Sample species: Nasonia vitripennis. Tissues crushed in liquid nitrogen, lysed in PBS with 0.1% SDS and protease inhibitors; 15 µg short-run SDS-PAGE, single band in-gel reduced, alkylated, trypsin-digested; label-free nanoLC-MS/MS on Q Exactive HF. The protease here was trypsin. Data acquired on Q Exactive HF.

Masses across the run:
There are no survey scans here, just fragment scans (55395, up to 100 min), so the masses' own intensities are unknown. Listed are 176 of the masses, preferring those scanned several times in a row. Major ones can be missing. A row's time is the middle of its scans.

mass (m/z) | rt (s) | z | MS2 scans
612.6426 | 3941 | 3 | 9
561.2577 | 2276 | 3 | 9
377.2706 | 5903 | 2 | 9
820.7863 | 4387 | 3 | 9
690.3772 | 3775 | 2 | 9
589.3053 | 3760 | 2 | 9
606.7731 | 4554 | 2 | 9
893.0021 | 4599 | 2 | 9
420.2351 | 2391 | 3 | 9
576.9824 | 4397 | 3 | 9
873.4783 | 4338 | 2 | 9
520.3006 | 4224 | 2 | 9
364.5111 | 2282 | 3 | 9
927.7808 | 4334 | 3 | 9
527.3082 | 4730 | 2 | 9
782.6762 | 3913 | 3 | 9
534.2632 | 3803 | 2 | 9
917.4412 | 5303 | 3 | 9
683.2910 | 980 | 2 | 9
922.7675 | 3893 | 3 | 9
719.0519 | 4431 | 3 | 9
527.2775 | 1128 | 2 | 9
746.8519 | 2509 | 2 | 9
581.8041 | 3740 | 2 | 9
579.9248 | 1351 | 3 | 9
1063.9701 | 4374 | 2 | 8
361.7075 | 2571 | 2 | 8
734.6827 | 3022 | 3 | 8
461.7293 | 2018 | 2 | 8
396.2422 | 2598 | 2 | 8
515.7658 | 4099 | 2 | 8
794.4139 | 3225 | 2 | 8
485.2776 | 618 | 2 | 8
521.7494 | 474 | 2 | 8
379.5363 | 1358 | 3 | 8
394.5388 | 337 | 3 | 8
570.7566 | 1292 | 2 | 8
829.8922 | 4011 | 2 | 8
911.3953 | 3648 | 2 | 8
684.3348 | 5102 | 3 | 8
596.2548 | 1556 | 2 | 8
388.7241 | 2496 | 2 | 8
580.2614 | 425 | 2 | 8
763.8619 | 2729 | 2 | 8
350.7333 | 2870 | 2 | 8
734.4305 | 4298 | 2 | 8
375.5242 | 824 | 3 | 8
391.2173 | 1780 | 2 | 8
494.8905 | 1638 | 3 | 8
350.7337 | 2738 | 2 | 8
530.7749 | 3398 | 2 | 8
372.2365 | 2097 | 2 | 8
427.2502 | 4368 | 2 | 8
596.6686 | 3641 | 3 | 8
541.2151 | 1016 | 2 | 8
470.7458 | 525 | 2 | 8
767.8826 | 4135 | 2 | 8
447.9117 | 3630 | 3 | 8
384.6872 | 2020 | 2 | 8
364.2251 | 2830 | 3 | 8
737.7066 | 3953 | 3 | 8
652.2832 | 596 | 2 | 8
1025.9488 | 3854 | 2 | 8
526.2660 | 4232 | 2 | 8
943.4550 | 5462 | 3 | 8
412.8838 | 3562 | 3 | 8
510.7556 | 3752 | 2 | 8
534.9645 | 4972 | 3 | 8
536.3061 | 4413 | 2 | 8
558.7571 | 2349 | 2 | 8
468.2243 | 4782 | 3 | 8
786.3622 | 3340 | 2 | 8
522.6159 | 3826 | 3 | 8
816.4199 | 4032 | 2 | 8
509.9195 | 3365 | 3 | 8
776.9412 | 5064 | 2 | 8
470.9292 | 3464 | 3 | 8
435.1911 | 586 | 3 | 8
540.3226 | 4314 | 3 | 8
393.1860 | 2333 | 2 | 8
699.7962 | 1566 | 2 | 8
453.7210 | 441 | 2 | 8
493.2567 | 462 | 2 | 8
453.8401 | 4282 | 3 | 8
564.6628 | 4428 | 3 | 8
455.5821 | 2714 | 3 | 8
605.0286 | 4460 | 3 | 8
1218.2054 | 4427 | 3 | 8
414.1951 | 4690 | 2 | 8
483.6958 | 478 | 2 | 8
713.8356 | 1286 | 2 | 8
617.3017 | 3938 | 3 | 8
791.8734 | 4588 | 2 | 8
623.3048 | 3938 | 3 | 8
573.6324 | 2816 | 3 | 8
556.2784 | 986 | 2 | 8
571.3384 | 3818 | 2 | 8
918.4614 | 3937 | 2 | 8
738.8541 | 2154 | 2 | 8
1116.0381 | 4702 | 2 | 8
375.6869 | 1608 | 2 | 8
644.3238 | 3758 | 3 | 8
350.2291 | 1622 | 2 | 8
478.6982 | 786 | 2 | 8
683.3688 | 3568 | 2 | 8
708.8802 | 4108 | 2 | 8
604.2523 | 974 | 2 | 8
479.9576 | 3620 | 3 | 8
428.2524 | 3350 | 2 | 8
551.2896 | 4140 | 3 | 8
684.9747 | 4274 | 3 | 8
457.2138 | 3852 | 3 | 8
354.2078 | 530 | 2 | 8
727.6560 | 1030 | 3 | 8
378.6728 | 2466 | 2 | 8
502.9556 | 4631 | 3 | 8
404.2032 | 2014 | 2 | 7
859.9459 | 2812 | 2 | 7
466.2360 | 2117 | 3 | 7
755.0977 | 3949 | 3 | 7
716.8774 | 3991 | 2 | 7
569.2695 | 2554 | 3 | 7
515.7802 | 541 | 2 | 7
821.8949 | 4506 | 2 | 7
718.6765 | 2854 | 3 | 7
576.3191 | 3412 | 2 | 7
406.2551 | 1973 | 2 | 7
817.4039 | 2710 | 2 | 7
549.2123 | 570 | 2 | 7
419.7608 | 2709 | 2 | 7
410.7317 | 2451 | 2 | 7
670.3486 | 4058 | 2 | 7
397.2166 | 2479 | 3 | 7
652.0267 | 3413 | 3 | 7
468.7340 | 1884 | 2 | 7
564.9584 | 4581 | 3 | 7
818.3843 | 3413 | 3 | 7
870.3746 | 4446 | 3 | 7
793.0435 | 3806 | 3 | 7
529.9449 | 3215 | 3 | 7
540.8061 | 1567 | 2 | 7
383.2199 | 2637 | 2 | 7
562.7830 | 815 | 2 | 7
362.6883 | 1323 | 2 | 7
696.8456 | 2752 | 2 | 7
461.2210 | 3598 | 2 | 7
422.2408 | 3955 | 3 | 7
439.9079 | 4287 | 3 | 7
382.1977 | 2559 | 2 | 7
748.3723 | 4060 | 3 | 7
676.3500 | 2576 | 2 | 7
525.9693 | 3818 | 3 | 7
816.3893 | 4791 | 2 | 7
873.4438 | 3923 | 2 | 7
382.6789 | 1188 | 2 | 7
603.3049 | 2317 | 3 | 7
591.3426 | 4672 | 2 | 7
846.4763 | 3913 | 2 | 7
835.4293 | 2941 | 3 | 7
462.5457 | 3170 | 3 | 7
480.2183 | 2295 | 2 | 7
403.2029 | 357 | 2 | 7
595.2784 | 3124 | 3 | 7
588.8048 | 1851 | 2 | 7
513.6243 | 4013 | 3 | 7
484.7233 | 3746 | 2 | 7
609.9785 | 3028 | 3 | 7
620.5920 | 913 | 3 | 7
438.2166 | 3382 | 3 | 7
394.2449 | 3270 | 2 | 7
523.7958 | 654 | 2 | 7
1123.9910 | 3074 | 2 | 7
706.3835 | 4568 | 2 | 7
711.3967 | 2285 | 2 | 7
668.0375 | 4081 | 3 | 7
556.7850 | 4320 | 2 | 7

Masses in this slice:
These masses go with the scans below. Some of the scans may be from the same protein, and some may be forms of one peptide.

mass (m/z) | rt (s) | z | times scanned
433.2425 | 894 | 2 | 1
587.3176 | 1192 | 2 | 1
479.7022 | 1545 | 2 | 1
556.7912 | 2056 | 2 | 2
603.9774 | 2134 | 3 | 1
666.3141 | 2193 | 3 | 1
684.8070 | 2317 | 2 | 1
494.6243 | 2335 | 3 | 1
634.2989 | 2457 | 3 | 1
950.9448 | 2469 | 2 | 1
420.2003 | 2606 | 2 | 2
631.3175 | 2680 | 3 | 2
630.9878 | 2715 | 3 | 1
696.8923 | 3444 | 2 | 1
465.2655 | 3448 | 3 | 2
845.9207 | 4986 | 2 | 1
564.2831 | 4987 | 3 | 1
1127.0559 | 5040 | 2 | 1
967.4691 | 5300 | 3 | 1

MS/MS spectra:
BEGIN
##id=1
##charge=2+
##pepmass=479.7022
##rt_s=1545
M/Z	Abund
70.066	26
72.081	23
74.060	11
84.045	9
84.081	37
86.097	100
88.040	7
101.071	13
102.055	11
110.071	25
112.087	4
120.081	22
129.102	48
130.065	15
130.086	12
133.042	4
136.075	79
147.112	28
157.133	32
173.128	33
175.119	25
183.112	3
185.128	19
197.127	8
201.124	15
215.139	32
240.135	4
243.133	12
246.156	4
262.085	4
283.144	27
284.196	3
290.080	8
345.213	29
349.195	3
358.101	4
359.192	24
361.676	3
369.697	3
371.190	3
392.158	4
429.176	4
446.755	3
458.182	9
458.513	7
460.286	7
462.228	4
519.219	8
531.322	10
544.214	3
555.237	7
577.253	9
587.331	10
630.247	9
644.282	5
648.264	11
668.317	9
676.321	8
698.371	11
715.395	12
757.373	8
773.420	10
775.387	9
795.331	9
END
Labelled peaks: 147.112 = y1 +K; 359.192 = y3 +PD; 519.219 = y4 +C[Carbamidomethyl]; 648.264 = y5 +E; 795.331 = y6 +F; 129.102 = y1-H2O; 130.086 = y1-NH3; 630.247 = y5-H2O; 283.144 = a2; 70.066 = immonium P; 84.045 = immonium E-H2O; 84.081 = immonium K-NH3; 88.040 = immonium D; 102.055 = immonium E; 120.081 = immonium F; 133.042 = immonium C(cam); 136.075 = immonium Y
Sequence: YFEC[Carbamidomethyl]PDK [99%]
Likely also present: AIVVTDGER (2+), giving 175.119 = y1; 185.128 = b2; 284.196 = b3; 577.253 = y5; 676.321 = y6; 775.387 = y7

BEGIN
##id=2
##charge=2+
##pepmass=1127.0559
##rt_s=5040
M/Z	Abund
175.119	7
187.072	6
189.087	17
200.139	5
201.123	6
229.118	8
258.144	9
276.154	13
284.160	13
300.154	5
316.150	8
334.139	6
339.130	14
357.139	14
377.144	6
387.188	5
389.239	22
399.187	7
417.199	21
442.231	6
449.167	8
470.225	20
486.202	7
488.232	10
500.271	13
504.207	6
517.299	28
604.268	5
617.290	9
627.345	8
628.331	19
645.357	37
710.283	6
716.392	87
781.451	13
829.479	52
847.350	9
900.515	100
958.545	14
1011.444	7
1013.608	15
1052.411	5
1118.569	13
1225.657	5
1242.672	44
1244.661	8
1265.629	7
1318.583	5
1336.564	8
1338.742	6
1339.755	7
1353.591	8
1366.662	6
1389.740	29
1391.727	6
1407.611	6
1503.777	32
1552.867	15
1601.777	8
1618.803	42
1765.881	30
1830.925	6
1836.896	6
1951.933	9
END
Labelled peaks: 276.154 = y2 +EK; 389.239 = y3 +L; 517.299 = y4 +Q; 645.357 = y5 +Q; 716.392 = y6 +A; 829.479 = y7 +L; 900.515 = y8 +A; 1013.608 = y9 +I; 1242.672 = y11 +DN; 1389.740 = y12 +F; 1503.777 = y13 +N; 1618.803 = y14 +D; 1765.881 = y15 +F; 1836.896 = y16 +A; 1951.933 = y17 +D; 189.087 = b2 +TS; 417.199 = b4 +ID; 488.232 = b5 +A; 1011.444 = b9; 1353.591 = b12 +DNI; 258.144 = y2-H2O; 500.271 = y4-NH3; 627.345 = y5-H2O; 628.331 = y5-NH3; 1225.657 = y11-NH3; 1601.777 = y14-NH3; 284.160 = b3-H2O; 399.187 = b4-H2O; 470.225 = b5-H2O; 617.290 = b6-H2O; 847.350 = b8-NH3; 1336.564 = b12-NH3; 1407.611 = b13-NH3; 187.072 = int DA; 201.123 = int SI; 229.118 = int ID; 300.154 = int IDA; 316.150 = int SID; 334.139 = int DAF; 377.144 = int FDN; 387.188 = int SIDA; 449.167 = int DAFD
Sequence: TSIDAFDNFDNIALAQQLEK [99%]

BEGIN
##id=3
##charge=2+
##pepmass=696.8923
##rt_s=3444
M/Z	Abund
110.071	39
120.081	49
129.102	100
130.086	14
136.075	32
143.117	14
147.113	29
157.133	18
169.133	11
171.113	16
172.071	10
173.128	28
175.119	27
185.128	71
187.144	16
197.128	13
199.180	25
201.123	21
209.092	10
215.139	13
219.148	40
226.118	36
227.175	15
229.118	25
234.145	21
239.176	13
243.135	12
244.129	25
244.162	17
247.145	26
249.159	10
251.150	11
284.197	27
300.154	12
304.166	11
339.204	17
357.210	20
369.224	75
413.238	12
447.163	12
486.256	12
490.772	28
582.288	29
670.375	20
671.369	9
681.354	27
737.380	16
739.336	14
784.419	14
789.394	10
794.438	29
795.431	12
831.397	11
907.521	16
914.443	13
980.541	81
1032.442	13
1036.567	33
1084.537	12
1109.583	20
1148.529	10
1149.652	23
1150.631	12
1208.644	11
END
Labelled peaks: 147.113 = y1 +K; 234.145 = y2 +S; 582.288 = y5 +GYQ; 681.354 = y6 +V; 794.438 = y7 +L; 907.521 = y8 +L; 1036.567 = y9 +E; 1149.652 = y10 +L; 244.129 = b2 +DK; 357.210 = b3 +L; 486.256 = b4 +E; 129.102 = y1-H2O; 130.086 = y1-NH3; 226.118 = b2-H2O; 339.204 = b3-H2O; 136.075 = immonium Y
Sequence: DKLELLVGYQSK [99%]

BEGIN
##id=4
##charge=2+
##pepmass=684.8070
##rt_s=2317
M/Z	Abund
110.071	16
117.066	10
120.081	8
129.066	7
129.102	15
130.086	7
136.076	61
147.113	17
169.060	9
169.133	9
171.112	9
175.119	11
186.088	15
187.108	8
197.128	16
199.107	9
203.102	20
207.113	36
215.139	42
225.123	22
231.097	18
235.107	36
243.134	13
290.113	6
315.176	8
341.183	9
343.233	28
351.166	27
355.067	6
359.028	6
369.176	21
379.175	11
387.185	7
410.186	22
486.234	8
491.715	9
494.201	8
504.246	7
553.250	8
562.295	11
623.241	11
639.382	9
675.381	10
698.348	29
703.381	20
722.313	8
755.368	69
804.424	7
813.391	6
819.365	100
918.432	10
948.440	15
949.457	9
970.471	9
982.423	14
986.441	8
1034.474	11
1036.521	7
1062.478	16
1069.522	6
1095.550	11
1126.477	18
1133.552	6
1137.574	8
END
Labelled peaks: 175.119 = y1 +R; 379.175 = y3 +GM[Oxidation]; 494.201 = y4 +D; 623.241 = y5 +E; 722.313 = y6 +V; 819.365 = y7 +P; 410.186 = y7^2+; 982.423 = y8 +Y; 491.715 = y8^2+; 1126.477 = y10 +GS; 243.134 = b2 +EL; 387.185 = b4 +GS; 315.176 = y3-CH4SO; 755.368 = y7-CH4SO; 918.432 = y8-CH4SO; 1062.478 = y10-CH4SO; 225.123 = b2-H2O; 369.176 = b4-H2O; 215.139 = a2; 136.076 = immonium Y
Sequence: ELGSYPVEDGM[Oxidation]R [99%]
Likely also present: AYVDDTPALQM[Oxidation]K (2+), giving 147.113 = y1; 235.107 = b2; 703.381 = y6; 804.424 = y7; 1034.474 = y9; 1133.552 = y10

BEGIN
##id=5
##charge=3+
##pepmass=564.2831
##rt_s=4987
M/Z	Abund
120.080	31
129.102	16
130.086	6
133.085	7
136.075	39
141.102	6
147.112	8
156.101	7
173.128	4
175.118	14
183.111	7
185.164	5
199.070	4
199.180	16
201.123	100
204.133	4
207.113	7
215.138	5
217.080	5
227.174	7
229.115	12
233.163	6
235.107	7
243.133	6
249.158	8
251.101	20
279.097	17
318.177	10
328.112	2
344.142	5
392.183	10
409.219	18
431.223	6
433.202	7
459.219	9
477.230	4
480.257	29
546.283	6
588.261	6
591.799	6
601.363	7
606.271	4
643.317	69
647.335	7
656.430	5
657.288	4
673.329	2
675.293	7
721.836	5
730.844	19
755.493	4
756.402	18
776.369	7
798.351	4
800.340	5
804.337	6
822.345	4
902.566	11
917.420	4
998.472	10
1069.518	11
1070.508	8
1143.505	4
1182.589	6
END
Labelled peaks: 175.118 = y1 +R; 409.219 = y3 +YA; 480.257 = y4 +A; 643.317 = y5 +Y; 756.402 = y6 +I; 217.080 = b2 +ES; 477.230 = b4 +FI; 606.271 = b5 +E; 822.345 = b7 +SE; 199.070 = b2-H2O; 459.219 = b4-H2O; 588.261 = b5-H2O; 675.293 = b6-H2O; 804.337 = b7-H2O; 917.420 = b8-H2O; 120.080 = immonium F; 136.075 = immonium Y
Sequence: ESFIESELIYAYAR [99%]

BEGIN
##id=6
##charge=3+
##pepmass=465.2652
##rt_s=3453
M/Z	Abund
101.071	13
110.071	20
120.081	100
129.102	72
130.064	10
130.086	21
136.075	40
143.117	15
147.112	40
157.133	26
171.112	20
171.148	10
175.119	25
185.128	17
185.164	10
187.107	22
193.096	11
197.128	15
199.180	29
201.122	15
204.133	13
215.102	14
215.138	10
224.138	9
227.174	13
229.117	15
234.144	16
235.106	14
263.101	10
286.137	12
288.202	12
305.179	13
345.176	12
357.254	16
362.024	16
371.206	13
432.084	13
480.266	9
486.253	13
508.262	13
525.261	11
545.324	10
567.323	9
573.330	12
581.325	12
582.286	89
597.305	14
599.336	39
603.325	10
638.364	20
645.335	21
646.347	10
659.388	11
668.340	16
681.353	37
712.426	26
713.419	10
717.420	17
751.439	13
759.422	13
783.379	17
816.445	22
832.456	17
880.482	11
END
Labelled peaks: 147.112 = y1 +K; 234.144 = y2 +S; 525.261 = y4 +YQ; 582.286 = y5 +G; 681.353 = y6 +V; 486.253 = b4; 599.336 = b5 +L; 712.426 = b6 +L; 129.102 = y1-H2O; 130.086 = y1-NH3; 345.176 = y3-NH3; 581.325 = b5-H2O; 101.071 = immonium Q; 136.075 = immonium Y
Sequence: DKLELLVGYQSK isolated at M+1 [98%]

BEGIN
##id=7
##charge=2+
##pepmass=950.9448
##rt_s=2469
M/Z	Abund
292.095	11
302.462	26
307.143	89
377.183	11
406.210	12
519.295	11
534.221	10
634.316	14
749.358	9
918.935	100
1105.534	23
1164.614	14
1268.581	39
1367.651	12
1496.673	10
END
Labelled peaks: 307.143 = y2 +C[Carbamidomethyl]K; 406.210 = y3 +V; 519.295 = y4 +L; 634.316 = y5 +D; 749.358 = y6 +D; 1105.534 = y9 +NKN; 1268.581 = y10 +Y; 1367.651 = y11 +V; 292.095 = b3 +SM[Oxidation]G; 534.221 = b5 +LE; 918.935 = parent-CH4SO^2+; 377.183 = int VYN
Sequence: SM[Oxidation]GLEVYNKNDDLVC[Carbamidomethyl]K [99%]

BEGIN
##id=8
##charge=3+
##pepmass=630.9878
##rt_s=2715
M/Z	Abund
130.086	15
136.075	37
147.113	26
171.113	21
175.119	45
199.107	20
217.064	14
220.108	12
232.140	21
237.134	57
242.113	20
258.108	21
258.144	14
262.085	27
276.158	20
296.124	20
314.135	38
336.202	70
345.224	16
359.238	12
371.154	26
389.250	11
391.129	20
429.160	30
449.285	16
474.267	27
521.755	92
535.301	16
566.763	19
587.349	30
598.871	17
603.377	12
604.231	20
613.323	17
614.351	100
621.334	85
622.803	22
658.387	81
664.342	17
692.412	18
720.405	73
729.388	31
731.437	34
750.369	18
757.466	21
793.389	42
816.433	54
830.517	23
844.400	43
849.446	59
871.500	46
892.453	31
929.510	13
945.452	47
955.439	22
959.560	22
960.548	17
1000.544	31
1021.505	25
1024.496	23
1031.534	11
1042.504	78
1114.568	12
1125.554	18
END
Labelled peaks: 147.113 = y1 +K; 276.158 = y2 +E; 614.351 = y6; 844.400 = y8 +DD; 945.452 = y9 +T; 1042.504 = y10 +P; 521.755 = y10^2+; 237.134 = b2 +VH; 336.202 = b3 +V; 449.285 = b4 +I; 621.334 = b6 +GD; 720.405 = b7 +V; 849.446 = b8 +E; 130.086 = y1-NH3; 258.144 = y2-H2O; 1024.496 = y10-H2O; 692.412 = a7; 171.113 = int IG; 199.107 = int PT; 296.124 = int PTD-H2O; 314.135 = int PTD; 429.160 = int PTDD
Sequence: VHVIGDVEPTDDPAAVEK [99%]

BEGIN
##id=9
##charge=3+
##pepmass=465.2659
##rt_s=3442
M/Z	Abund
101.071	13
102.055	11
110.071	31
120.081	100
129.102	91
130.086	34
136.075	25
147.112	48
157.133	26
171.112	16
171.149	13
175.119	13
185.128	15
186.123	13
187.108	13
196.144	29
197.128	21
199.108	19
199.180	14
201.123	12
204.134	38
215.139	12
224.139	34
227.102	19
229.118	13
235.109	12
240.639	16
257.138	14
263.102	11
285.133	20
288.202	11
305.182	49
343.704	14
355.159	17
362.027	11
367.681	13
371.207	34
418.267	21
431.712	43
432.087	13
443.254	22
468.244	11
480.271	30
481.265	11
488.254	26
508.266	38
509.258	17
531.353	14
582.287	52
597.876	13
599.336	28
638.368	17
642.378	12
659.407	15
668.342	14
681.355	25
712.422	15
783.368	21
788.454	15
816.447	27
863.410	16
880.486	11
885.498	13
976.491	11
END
Labelled peaks: 147.112 = y1 +K; 582.287 = y5; 681.355 = y6 +V; 599.336 = b5; 712.422 = b6 +L; 129.102 = y1-H2O; 130.086 = y1-NH3; 227.102 = b2-NH3; 468.244 = b4-H2O; 101.071 = immonium Q; 102.055 = immonium E; 136.075 = immonium Y
Sequence: DKLELLVGYQSK isolated at M+1 [75%]

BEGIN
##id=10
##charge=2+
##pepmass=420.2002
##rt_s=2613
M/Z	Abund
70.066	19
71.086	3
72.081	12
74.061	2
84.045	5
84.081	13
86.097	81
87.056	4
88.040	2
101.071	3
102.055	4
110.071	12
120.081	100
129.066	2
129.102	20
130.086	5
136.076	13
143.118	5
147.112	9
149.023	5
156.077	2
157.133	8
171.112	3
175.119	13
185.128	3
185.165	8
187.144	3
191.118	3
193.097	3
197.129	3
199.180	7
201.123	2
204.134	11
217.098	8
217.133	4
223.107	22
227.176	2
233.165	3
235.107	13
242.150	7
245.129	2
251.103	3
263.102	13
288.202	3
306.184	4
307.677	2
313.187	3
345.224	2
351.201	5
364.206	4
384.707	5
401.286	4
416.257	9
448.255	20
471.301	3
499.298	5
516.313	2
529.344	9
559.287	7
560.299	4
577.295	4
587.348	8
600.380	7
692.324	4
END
Labelled peaks: 147.112 = y1 +K; 204.134 = y2 +G; 351.201 = y3 +F; 448.255 = y4 +P; 577.295 = y5 +E; 692.324 = y6 +D; 263.102 = b2 +FD; 129.102 = y1-H2O; 130.086 = y1-NH3; 559.287 = y5-H2O; 235.107 = a2; 70.066 = immonium P; 84.045 = immonium E-H2O; 84.081 = immonium K-NH3; 88.040 = immonium D; 102.055 = immonium E; 120.081 = immonium F
Sequence: FDEPFGK [99%]

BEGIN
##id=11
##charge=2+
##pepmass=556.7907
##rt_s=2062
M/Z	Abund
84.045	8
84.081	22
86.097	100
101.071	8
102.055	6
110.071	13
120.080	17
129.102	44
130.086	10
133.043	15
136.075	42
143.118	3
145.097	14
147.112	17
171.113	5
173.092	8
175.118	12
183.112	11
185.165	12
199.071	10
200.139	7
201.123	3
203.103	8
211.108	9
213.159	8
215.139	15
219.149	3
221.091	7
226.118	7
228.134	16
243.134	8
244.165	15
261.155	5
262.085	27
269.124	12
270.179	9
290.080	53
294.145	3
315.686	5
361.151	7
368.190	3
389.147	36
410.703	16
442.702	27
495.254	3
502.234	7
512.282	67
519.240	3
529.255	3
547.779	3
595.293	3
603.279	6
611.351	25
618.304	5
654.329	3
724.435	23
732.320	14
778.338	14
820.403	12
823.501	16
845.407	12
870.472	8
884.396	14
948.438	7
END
Labelled peaks: 147.112 = y1 +K; 244.165 = y2 +P; 512.282 = y5 +PGN; 611.351 = y6 +V; 724.435 = y7 +I; 823.501 = y8 +V; 290.080 = b2 +C[Carbamidomethyl]E; 389.147 = b3 +V; 502.234 = b4 +I; 129.102 = y1-H2O; 130.086 = y1-NH3; 495.254 = y5-NH3; 133.043 = a1; 262.085 = a2; 361.151 = a3; 185.165 = int VI-CO; 213.159 = int VI; 269.124 = int PGN; 368.190 = int VPGN; 84.045 = immonium E-H2O; 84.081 = immonium K-NH3; 86.097 = immonium L/I; 102.055 = immonium E
Sequence: C[Carbamidomethyl]EVIVPGNPK [99%]

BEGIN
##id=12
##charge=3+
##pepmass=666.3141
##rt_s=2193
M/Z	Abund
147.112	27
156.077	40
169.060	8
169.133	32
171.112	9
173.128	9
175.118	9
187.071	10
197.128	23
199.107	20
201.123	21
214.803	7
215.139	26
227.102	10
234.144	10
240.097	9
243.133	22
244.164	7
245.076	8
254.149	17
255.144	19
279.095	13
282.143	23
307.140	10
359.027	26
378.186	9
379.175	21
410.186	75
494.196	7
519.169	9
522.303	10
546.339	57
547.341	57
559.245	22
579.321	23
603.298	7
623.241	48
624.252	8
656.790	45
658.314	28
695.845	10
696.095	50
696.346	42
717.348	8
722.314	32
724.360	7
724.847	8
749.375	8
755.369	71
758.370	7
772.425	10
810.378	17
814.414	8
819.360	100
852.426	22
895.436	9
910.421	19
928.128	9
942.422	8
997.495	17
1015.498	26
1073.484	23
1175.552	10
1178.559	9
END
Against scan 4, the neutral mass is about 628.32 Da heavier. Shared peaks include scan 4's y1, y3, y4, y5, y6, y7 and y7^2+. Shifted by that mass: that scan's b4 to 1015.498 (b10 here).
Labelled peaks: 175.118 = y1 +R; 379.175 = y3 +GM[Oxidation]; 494.196 = y4 +D; 623.241 = y5 +E; 722.314 = y6 +V; 819.360 = y7 +P; 410.186 = y7^2+; 942.422 = y17^2+; 201.123 = b2 +LS; 758.370 = b7; 1015.498 = b10 +LGS; 1178.559 = b11 +Y; 559.245 = y5-CH4SO; 658.314 = y6-CH4SO; 755.369 = y7-CH4SO; 378.186 = y7-CH4SO^2+; 910.421 = y17-CH4SO^2+; 997.495 = b10-H2O; 173.128 = a2
Sequence: LSENGKELGSYPVEDGM[Oxidation]R [99%]

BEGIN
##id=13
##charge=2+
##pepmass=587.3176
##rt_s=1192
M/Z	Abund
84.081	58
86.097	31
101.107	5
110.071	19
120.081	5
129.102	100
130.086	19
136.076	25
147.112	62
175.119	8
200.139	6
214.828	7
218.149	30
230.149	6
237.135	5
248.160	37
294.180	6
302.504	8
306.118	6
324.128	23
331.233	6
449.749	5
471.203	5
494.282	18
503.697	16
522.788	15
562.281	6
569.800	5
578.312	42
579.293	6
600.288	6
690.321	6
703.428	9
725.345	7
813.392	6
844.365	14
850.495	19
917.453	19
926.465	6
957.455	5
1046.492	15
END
Labelled peaks: 147.112 = y1 +K; 248.160 = y2 +T; 703.428 = y6; 850.495 = y7 +F; 494.282 = y8^2+ +H; 522.788 = y9^2+ +G; 324.128 = b3 +EGH; 471.203 = b4 +F; 813.392 = b7 +KDV; 926.465 = b8 +I; 129.102 = y1-H2O; 130.086 = y1-NH3; 230.149 = y2-H2O; 306.118 = b3-H2O; 578.312 = parent-H2O^2+; 84.081 = immonium K-NH3; 86.097 = immonium L/I; 101.107 = immonium K; 110.071 = immonium H; 120.081 = immonium F
Sequence: EGHFKDVITK [99%]
Likely also present: KENIDEDIAK (2+), giving 218.149 = y2; 331.233 = y3; 844.365 = b7; 917.453 = y8; 1046.492 = y9

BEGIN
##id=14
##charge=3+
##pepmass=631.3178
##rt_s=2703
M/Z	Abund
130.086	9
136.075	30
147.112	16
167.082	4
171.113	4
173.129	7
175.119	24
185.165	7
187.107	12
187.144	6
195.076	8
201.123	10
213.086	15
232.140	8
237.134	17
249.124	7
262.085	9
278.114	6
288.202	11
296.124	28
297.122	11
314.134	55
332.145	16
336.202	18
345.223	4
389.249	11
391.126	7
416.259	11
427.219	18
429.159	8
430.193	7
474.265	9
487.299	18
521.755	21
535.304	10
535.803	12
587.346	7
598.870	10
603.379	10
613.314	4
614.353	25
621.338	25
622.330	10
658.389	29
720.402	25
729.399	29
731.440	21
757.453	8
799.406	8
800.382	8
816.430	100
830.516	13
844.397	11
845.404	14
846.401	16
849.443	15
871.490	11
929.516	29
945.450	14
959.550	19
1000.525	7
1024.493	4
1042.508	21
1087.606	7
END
Labelled peaks: 147.112 = y1 +K; 614.353 = y6; 844.397 = y8 +DD; 945.450 = y9 +T; 1042.508 = y10 +P; 521.755 = y10^2+; 237.134 = b2 +VH; 336.202 = b3 +V; 621.338 = b6 +IGD; 720.402 = b7 +V; 849.443 = b8 +E; 130.086 = y1-NH3; 1024.493 = y10-H2O; 296.124 = int PTD-H2O; 314.134 = int PTD; 427.219 = int VEPT; 429.159 = int PTDD; 845.404 = y8 iso1
Sequence: VHVIGDVEPTDDPAAVEK isolated at M+1 [99%]

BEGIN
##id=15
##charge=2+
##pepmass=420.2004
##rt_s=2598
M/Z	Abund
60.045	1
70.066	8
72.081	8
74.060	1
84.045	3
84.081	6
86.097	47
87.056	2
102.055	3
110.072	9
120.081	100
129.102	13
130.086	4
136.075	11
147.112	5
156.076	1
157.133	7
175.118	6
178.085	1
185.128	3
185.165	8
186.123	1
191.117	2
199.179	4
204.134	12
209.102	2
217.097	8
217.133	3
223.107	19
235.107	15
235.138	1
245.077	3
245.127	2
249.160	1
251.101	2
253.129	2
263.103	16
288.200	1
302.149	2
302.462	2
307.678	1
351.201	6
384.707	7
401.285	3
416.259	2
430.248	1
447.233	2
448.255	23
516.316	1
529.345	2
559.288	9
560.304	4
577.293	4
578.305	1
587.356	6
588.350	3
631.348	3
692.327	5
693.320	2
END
The same precursor as scan 10 and at about the same time. The peaks in common include that scan's b2, y1, y2, y3, y4, y5 and y6.
Labelled peaks: 147.112 = y1 +K; 204.134 = y2 +G; 351.201 = y3 +F; 448.255 = y4 +P; 577.293 = y5 +E; 692.327 = y6 +D; 263.103 = b2 +FD; 129.102 = y1-H2O; 130.086 = y1-NH3; 186.123 = y2-H2O; 430.248 = y4-H2O; 559.288 = y5-H2O; 235.107 = a2; 217.133 = int PF-CO; 245.077 = int DE; 245.127 = int PF; 302.149 = int PFG; 70.066 = immonium P; 84.045 = immonium E-H2O; 84.081 = immonium K-NH3; 102.055 = immonium E; 120.081 = immonium F
Sequence: FDEPFGK [99%]

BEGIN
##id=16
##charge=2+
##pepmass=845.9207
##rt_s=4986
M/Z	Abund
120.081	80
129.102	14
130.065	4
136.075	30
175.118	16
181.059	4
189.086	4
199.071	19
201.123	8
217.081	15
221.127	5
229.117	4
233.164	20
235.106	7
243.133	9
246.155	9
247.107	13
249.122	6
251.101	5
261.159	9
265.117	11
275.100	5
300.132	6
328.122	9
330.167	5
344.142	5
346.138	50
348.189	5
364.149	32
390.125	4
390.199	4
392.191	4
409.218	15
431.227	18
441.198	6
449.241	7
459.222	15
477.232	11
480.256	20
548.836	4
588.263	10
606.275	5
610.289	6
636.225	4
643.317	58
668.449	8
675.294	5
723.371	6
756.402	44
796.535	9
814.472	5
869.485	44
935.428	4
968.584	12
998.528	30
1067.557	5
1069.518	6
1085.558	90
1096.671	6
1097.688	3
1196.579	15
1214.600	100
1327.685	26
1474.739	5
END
Same neutral mass as scan 5, at another charge and at about the same time. Shared peaks include scan 5's b2, b4, b5, y1, y3, y4, y5 and y6.
Labelled peaks: 175.118 = y1 +R; 246.155 = y2 +A; 409.218 = y3 +Y; 480.256 = y4 +A; 643.317 = y5 +Y; 756.402 = y6 +I; 869.485 = y7 +L; 998.528 = y8 +E; 1085.558 = y9 +S; 1214.600 = y10 +E; 1327.685 = y11 +I; 217.081 = b2 +ES; 364.149 = b3 +F; 477.232 = b4 +I; 606.275 = b5 +E; 935.428 = b8 +SEL; 392.191 = y3-NH3; 1067.557 = y9-H2O; 199.071 = b2-H2O; 346.138 = b3-H2O; 459.222 = b4-H2O; 588.263 = b5-H2O; 675.294 = b6-H2O; 189.086 = a2; 449.241 = a4; 233.164 = int FI-CO; 235.106 = int SF; 243.133 = int IE; 261.159 = int FI; 330.167 = int IES; 348.189 = int SFI; 390.199 = int FIE; 120.081 = immonium F; 136.075 = immonium Y
Sequence: ESFIESELIYAYAR [99%]

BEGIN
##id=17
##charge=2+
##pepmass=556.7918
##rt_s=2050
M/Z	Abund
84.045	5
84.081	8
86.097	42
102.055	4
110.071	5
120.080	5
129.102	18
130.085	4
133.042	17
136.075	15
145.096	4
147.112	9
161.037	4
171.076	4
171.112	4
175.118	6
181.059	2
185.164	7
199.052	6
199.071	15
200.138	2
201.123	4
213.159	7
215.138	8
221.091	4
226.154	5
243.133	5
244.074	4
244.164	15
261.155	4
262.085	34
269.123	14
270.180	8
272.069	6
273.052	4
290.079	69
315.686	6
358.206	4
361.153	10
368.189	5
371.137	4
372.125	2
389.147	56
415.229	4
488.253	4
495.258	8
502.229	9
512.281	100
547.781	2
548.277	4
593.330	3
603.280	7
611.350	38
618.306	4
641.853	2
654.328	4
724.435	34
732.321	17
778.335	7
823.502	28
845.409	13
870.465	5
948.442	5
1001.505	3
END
The same precursor as scan 11 and at about the same time. The peaks in common include that scan's b3, b4, y1, y2, y5, y6, y7 and y8.
Labelled peaks: 147.112 = y1 +K; 244.164 = y2 +P; 358.206 = y3 +N; 415.229 = y4 +G; 512.281 = y5 +P; 611.350 = y6 +V; 724.435 = y7 +I; 823.502 = y8 +V; 290.079 = b2 +C[Carbamidomethyl]E; 389.147 = b3 +V; 502.229 = b4 +I; 129.102 = y1-H2O; 130.085 = y1-NH3; 226.154 = y2-H2O; 495.258 = y5-NH3; 272.069 = b2-H2O; 371.137 = b3-H2O; 133.042 = a1; 262.085 = a2; 361.153 = a3; 547.781 = parent-H2O^2+; 548.277 = parent-NH3^2+; 185.164 = int VI-CO; 213.159 = int VI; 269.123 = int PGN; 368.189 = int VPGN; 84.045 = immonium E-H2O; 84.081 = immonium K-NH3; 86.097 = immonium L/I; 102.055 = immonium E
Sequence: C[Carbamidomethyl]EVIVPGNPK [99%]

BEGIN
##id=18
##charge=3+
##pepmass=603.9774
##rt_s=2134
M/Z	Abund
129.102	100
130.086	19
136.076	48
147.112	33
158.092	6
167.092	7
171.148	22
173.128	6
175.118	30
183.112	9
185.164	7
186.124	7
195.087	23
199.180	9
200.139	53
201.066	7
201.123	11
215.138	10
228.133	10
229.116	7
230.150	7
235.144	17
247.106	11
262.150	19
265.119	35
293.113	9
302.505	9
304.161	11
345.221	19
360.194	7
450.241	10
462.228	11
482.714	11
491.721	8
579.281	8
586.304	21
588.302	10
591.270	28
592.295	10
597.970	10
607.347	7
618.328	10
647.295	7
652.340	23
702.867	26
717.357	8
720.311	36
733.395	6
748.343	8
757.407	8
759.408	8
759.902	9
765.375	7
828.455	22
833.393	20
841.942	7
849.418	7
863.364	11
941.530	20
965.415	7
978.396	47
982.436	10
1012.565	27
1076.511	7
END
Labelled peaks: 175.118 = y1 +R; 262.150 = y2 +S; 462.228 = y4 +AE; 591.270 = y5 +E; 720.311 = y6 +E; 833.393 = y7 +L; 1076.511 = y9 +DK; 588.302 = y10^2+ +V; 652.340 = y11^2+ +K; 702.867 = y12^2+ +T; 759.408 = y13^2+ +I; 293.113 = b2 +EY; 158.092 = y1-NH3; 265.119 = a2; 597.970 = parent-H2O^3+; 136.076 = immonium Y
Sequence: EYITKVDKLEEAESR [99%]
Likely also present: NLDDTIDDER (2+), giving 228.133 = b2; 304.161 = y2; 647.295 = y5; 748.343 = y6; 863.364 = y7; 978.396 = y8

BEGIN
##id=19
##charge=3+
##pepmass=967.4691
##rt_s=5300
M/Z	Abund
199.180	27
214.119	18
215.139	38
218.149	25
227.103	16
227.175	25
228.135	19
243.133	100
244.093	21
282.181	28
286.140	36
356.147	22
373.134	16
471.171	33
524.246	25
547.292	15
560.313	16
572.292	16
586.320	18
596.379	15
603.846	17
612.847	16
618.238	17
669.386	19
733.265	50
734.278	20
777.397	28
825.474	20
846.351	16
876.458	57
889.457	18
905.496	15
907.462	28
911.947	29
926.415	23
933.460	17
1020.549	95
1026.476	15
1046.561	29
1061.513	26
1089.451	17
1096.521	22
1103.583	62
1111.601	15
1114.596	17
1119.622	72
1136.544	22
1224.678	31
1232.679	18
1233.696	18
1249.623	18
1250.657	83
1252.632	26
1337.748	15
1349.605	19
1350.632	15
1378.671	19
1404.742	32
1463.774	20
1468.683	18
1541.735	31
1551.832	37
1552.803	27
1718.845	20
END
Labelled peaks: 524.246 = b5; 907.462 = b9; 1020.549 = b10 +I; 1119.622 = b11 +V; 560.313 = b11^2+; 1232.679 = b12 +L; 1404.742 = b14 +GD; 1551.832 = b15 +F; 889.457 = b17^2+ +PE; 243.133 = y2-H2O; 286.140 = int LGD; 373.134 = int NEE; 471.171 = int PEED; 618.238 = int PEEDF; 733.265 = int PEEDFD
Sequence: YGGFVKPASIVLGDFPEEDFDLNEEL [90%]

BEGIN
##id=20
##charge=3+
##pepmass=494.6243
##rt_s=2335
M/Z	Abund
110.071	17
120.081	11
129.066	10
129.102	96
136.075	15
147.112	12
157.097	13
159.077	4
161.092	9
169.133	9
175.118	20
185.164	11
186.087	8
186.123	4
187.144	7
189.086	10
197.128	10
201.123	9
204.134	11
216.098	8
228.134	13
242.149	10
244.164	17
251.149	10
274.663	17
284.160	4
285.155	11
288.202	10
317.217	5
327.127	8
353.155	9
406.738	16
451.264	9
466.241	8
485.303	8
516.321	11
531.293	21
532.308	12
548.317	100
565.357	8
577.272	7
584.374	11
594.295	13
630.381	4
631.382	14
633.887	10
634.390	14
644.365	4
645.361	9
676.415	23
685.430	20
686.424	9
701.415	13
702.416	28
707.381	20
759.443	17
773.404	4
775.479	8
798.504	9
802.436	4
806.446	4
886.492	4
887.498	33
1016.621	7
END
Labelled peaks: 175.118 = y1 +R; 288.202 = y2 +L; 451.264 = y3 +Y; 548.317 = y4 +P; 274.663 = y4^2+; 676.415 = y5 +K; 775.479 = y6 +V; 1016.621 = y8 +QL; 565.357 = y9^2+ +L; 633.887 = y10^2+ +H; 216.098 = b2 +TN; 353.155 = b3 +H; 466.241 = b4 +L; 594.295 = b5 +Q; 707.381 = b6 +L; 806.446 = b7 +V; 531.293 = y4-NH3; 577.272 = b5-NH3; 110.071 = immonium H; 136.075 = immonium Y; 634.390 = y10^2+ iso1
Sequence: TNHLQLVKPYLR [99%]

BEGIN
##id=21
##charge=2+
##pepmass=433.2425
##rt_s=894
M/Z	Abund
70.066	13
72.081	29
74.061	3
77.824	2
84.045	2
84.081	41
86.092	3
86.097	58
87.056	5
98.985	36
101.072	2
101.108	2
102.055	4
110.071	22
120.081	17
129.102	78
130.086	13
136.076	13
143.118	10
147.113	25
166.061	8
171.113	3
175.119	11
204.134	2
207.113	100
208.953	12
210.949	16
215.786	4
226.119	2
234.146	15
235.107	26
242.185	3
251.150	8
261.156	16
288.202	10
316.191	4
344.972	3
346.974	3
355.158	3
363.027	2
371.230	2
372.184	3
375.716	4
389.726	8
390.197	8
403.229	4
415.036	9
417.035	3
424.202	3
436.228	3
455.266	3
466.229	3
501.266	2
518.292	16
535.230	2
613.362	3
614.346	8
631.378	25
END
Labelled peaks: 147.113 = y1 +K; 261.156 = y2 +N; 390.197 = y3 +E; 518.292 = y4 +K; 631.378 = y5 +L; 316.191 = y5^2+; 389.726 = y6^2+ +F; 235.107 = b2 +SF; 129.102 = y1-H2O; 130.086 = y1-NH3; 372.184 = y3-H2O; 501.266 = y4-NH3; 613.362 = y5-H2O; 614.346 = y5-NH3; 207.113 = a2; 242.185 = int LK; 371.230 = int LKE; 84.045 = immonium E-H2O; 84.081 = immonium K-NH3; 86.097 = immonium L/I; 87.056 = immonium N; 101.108 = immonium K; 102.055 = immonium E; 120.081 = immonium F
Sequence: SFLKENK [99%]

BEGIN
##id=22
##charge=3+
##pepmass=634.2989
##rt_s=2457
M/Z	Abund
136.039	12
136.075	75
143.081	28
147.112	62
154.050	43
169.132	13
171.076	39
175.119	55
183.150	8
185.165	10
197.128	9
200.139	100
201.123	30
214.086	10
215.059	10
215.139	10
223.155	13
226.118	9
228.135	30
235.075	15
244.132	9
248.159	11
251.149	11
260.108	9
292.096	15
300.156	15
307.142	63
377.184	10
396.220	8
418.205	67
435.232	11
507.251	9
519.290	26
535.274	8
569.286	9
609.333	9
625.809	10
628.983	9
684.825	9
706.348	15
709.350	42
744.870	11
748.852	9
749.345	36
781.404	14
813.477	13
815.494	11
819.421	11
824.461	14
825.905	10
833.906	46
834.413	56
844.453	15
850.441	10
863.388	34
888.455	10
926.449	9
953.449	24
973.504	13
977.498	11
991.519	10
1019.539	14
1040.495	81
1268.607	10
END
The same neutral mass as scan 7, at another charge and at about the same time. The peaks in common include scan 7's b3, y2, y4 and y6.
Labelled peaks: 147.112 = y1 +K; 307.142 = y2 +C[Carbamidomethyl]; 519.290 = y4 +LV; 749.345 = y6 +DD; 863.388 = y7 +N; 748.852 = y12^2+; 833.906 = y14^2+ +GL; 235.075 = b2 +SM[Oxidation]; 292.096 = b3 +G; 171.076 = b2-CH4SO; 300.156 = int GLE; 377.184 = int VYN; 136.075 = immonium Y; 834.413 = y14^2+ iso1
Sequence: SM[Oxidation]GLEVYNKNDDLVC[Carbamidomethyl]K [99%]

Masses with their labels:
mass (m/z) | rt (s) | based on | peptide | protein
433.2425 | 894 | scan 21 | SFLKENK | CAP-Gly domain-containing protein (A0A7M7GDJ0)
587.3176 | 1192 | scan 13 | EGHFKDVITK | Clathrin heavy chain (A0A7M7LK07)
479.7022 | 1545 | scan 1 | YFEC[Carbamidomethyl]PDK | CAP-Gly domain-containing protein (A0A7M7GDJ0)
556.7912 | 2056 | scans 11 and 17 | C[Carbamidomethyl]EVIVPGNPK | CAP-Gly domain-containing protein (A0A7M7GDJ0)
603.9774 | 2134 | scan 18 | EYITKVDKLEEAESR | Clathrin heavy chain (A0A7M7LK07)
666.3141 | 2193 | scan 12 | LSENGKELGSYPVEDGM[Oxidation]R | CAP-Gly domain-containing protein (A0A7M7GDJ0)
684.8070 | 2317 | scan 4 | ELGSYPVEDGM[Oxidation]R | CAP-Gly domain-containing protein (A0A7M7GDJ0)
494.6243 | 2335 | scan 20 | TNHLQLVKPYLR | Clathrin heavy chain (A0A7M7LK07)
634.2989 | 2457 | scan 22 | SM[Oxidation]GLEVYNKNDDLVC[Carbamidomethyl]K | CAP-Gly domain-containing protein (A0A7M7GDJ0)
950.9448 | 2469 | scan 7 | SM[Oxidation]GLEVYNKNDDLVC[Carbamidomethyl]K | CAP-Gly domain-containing protein (A0A7M7GDJ0)
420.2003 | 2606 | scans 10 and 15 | FDEPFGK | CAP-Gly domain-containing protein (A0A7M7GDJ0)
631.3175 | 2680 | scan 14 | VHVIGDVEPTDDPAAVEK isolated at M+1 | CAP-Gly domain-containing protein (A0A7M7GDJ0)
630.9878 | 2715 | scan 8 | VHVIGDVEPTDDPAAVEK | CAP-Gly domain-containing protein (A0A7M7GDJ0)
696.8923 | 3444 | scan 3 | DKLELLVGYQSK | CAP-Gly domain-containing protein (A0A7M7GDJ0)
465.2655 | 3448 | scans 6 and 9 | DKLELLVGYQSK isolated at M+1 | CAP-Gly domain-containing protein (A0A7M7GDJ0)
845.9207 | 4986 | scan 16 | ESFIESELIYAYAR | Clathrin heavy chain (A0A7M7LK07)
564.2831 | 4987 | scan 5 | ESFIESELIYAYAR | Clathrin heavy chain (A0A7M7LK07)
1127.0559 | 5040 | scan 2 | TSIDAFDNFDNIALAQQLEK | Clathrin heavy chain (A0A7M7LK07)
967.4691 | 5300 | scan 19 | YGGFVKPASIVLGDFPEEDFDLNEEL | CAP-Gly domain-containing protein (A0A7M7GDJ0)

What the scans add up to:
- Scans 1, 3, 4, 6, 7, 8, 10, 11, 12, 14, 15, 17, 19, 21 and 22: 10 peptides of CAP-Gly domain-containing protein (100115947, A0A7M7GDJ0). These scans cover residues 41-104, 121-127, 163-172, 195-201 and 211-243 of its 243 residues. Scan 9 may belong here too.
- Scans 2, 5, 13, 16, 18 and 20: 5 peptides of Clathrin heavy chain (100114717, A0A7M7LK07). These scans cover residues 1166-1179, 1388-1397, 1442-1453, 1482-1501 and 1605-1619 of its 1680 residues.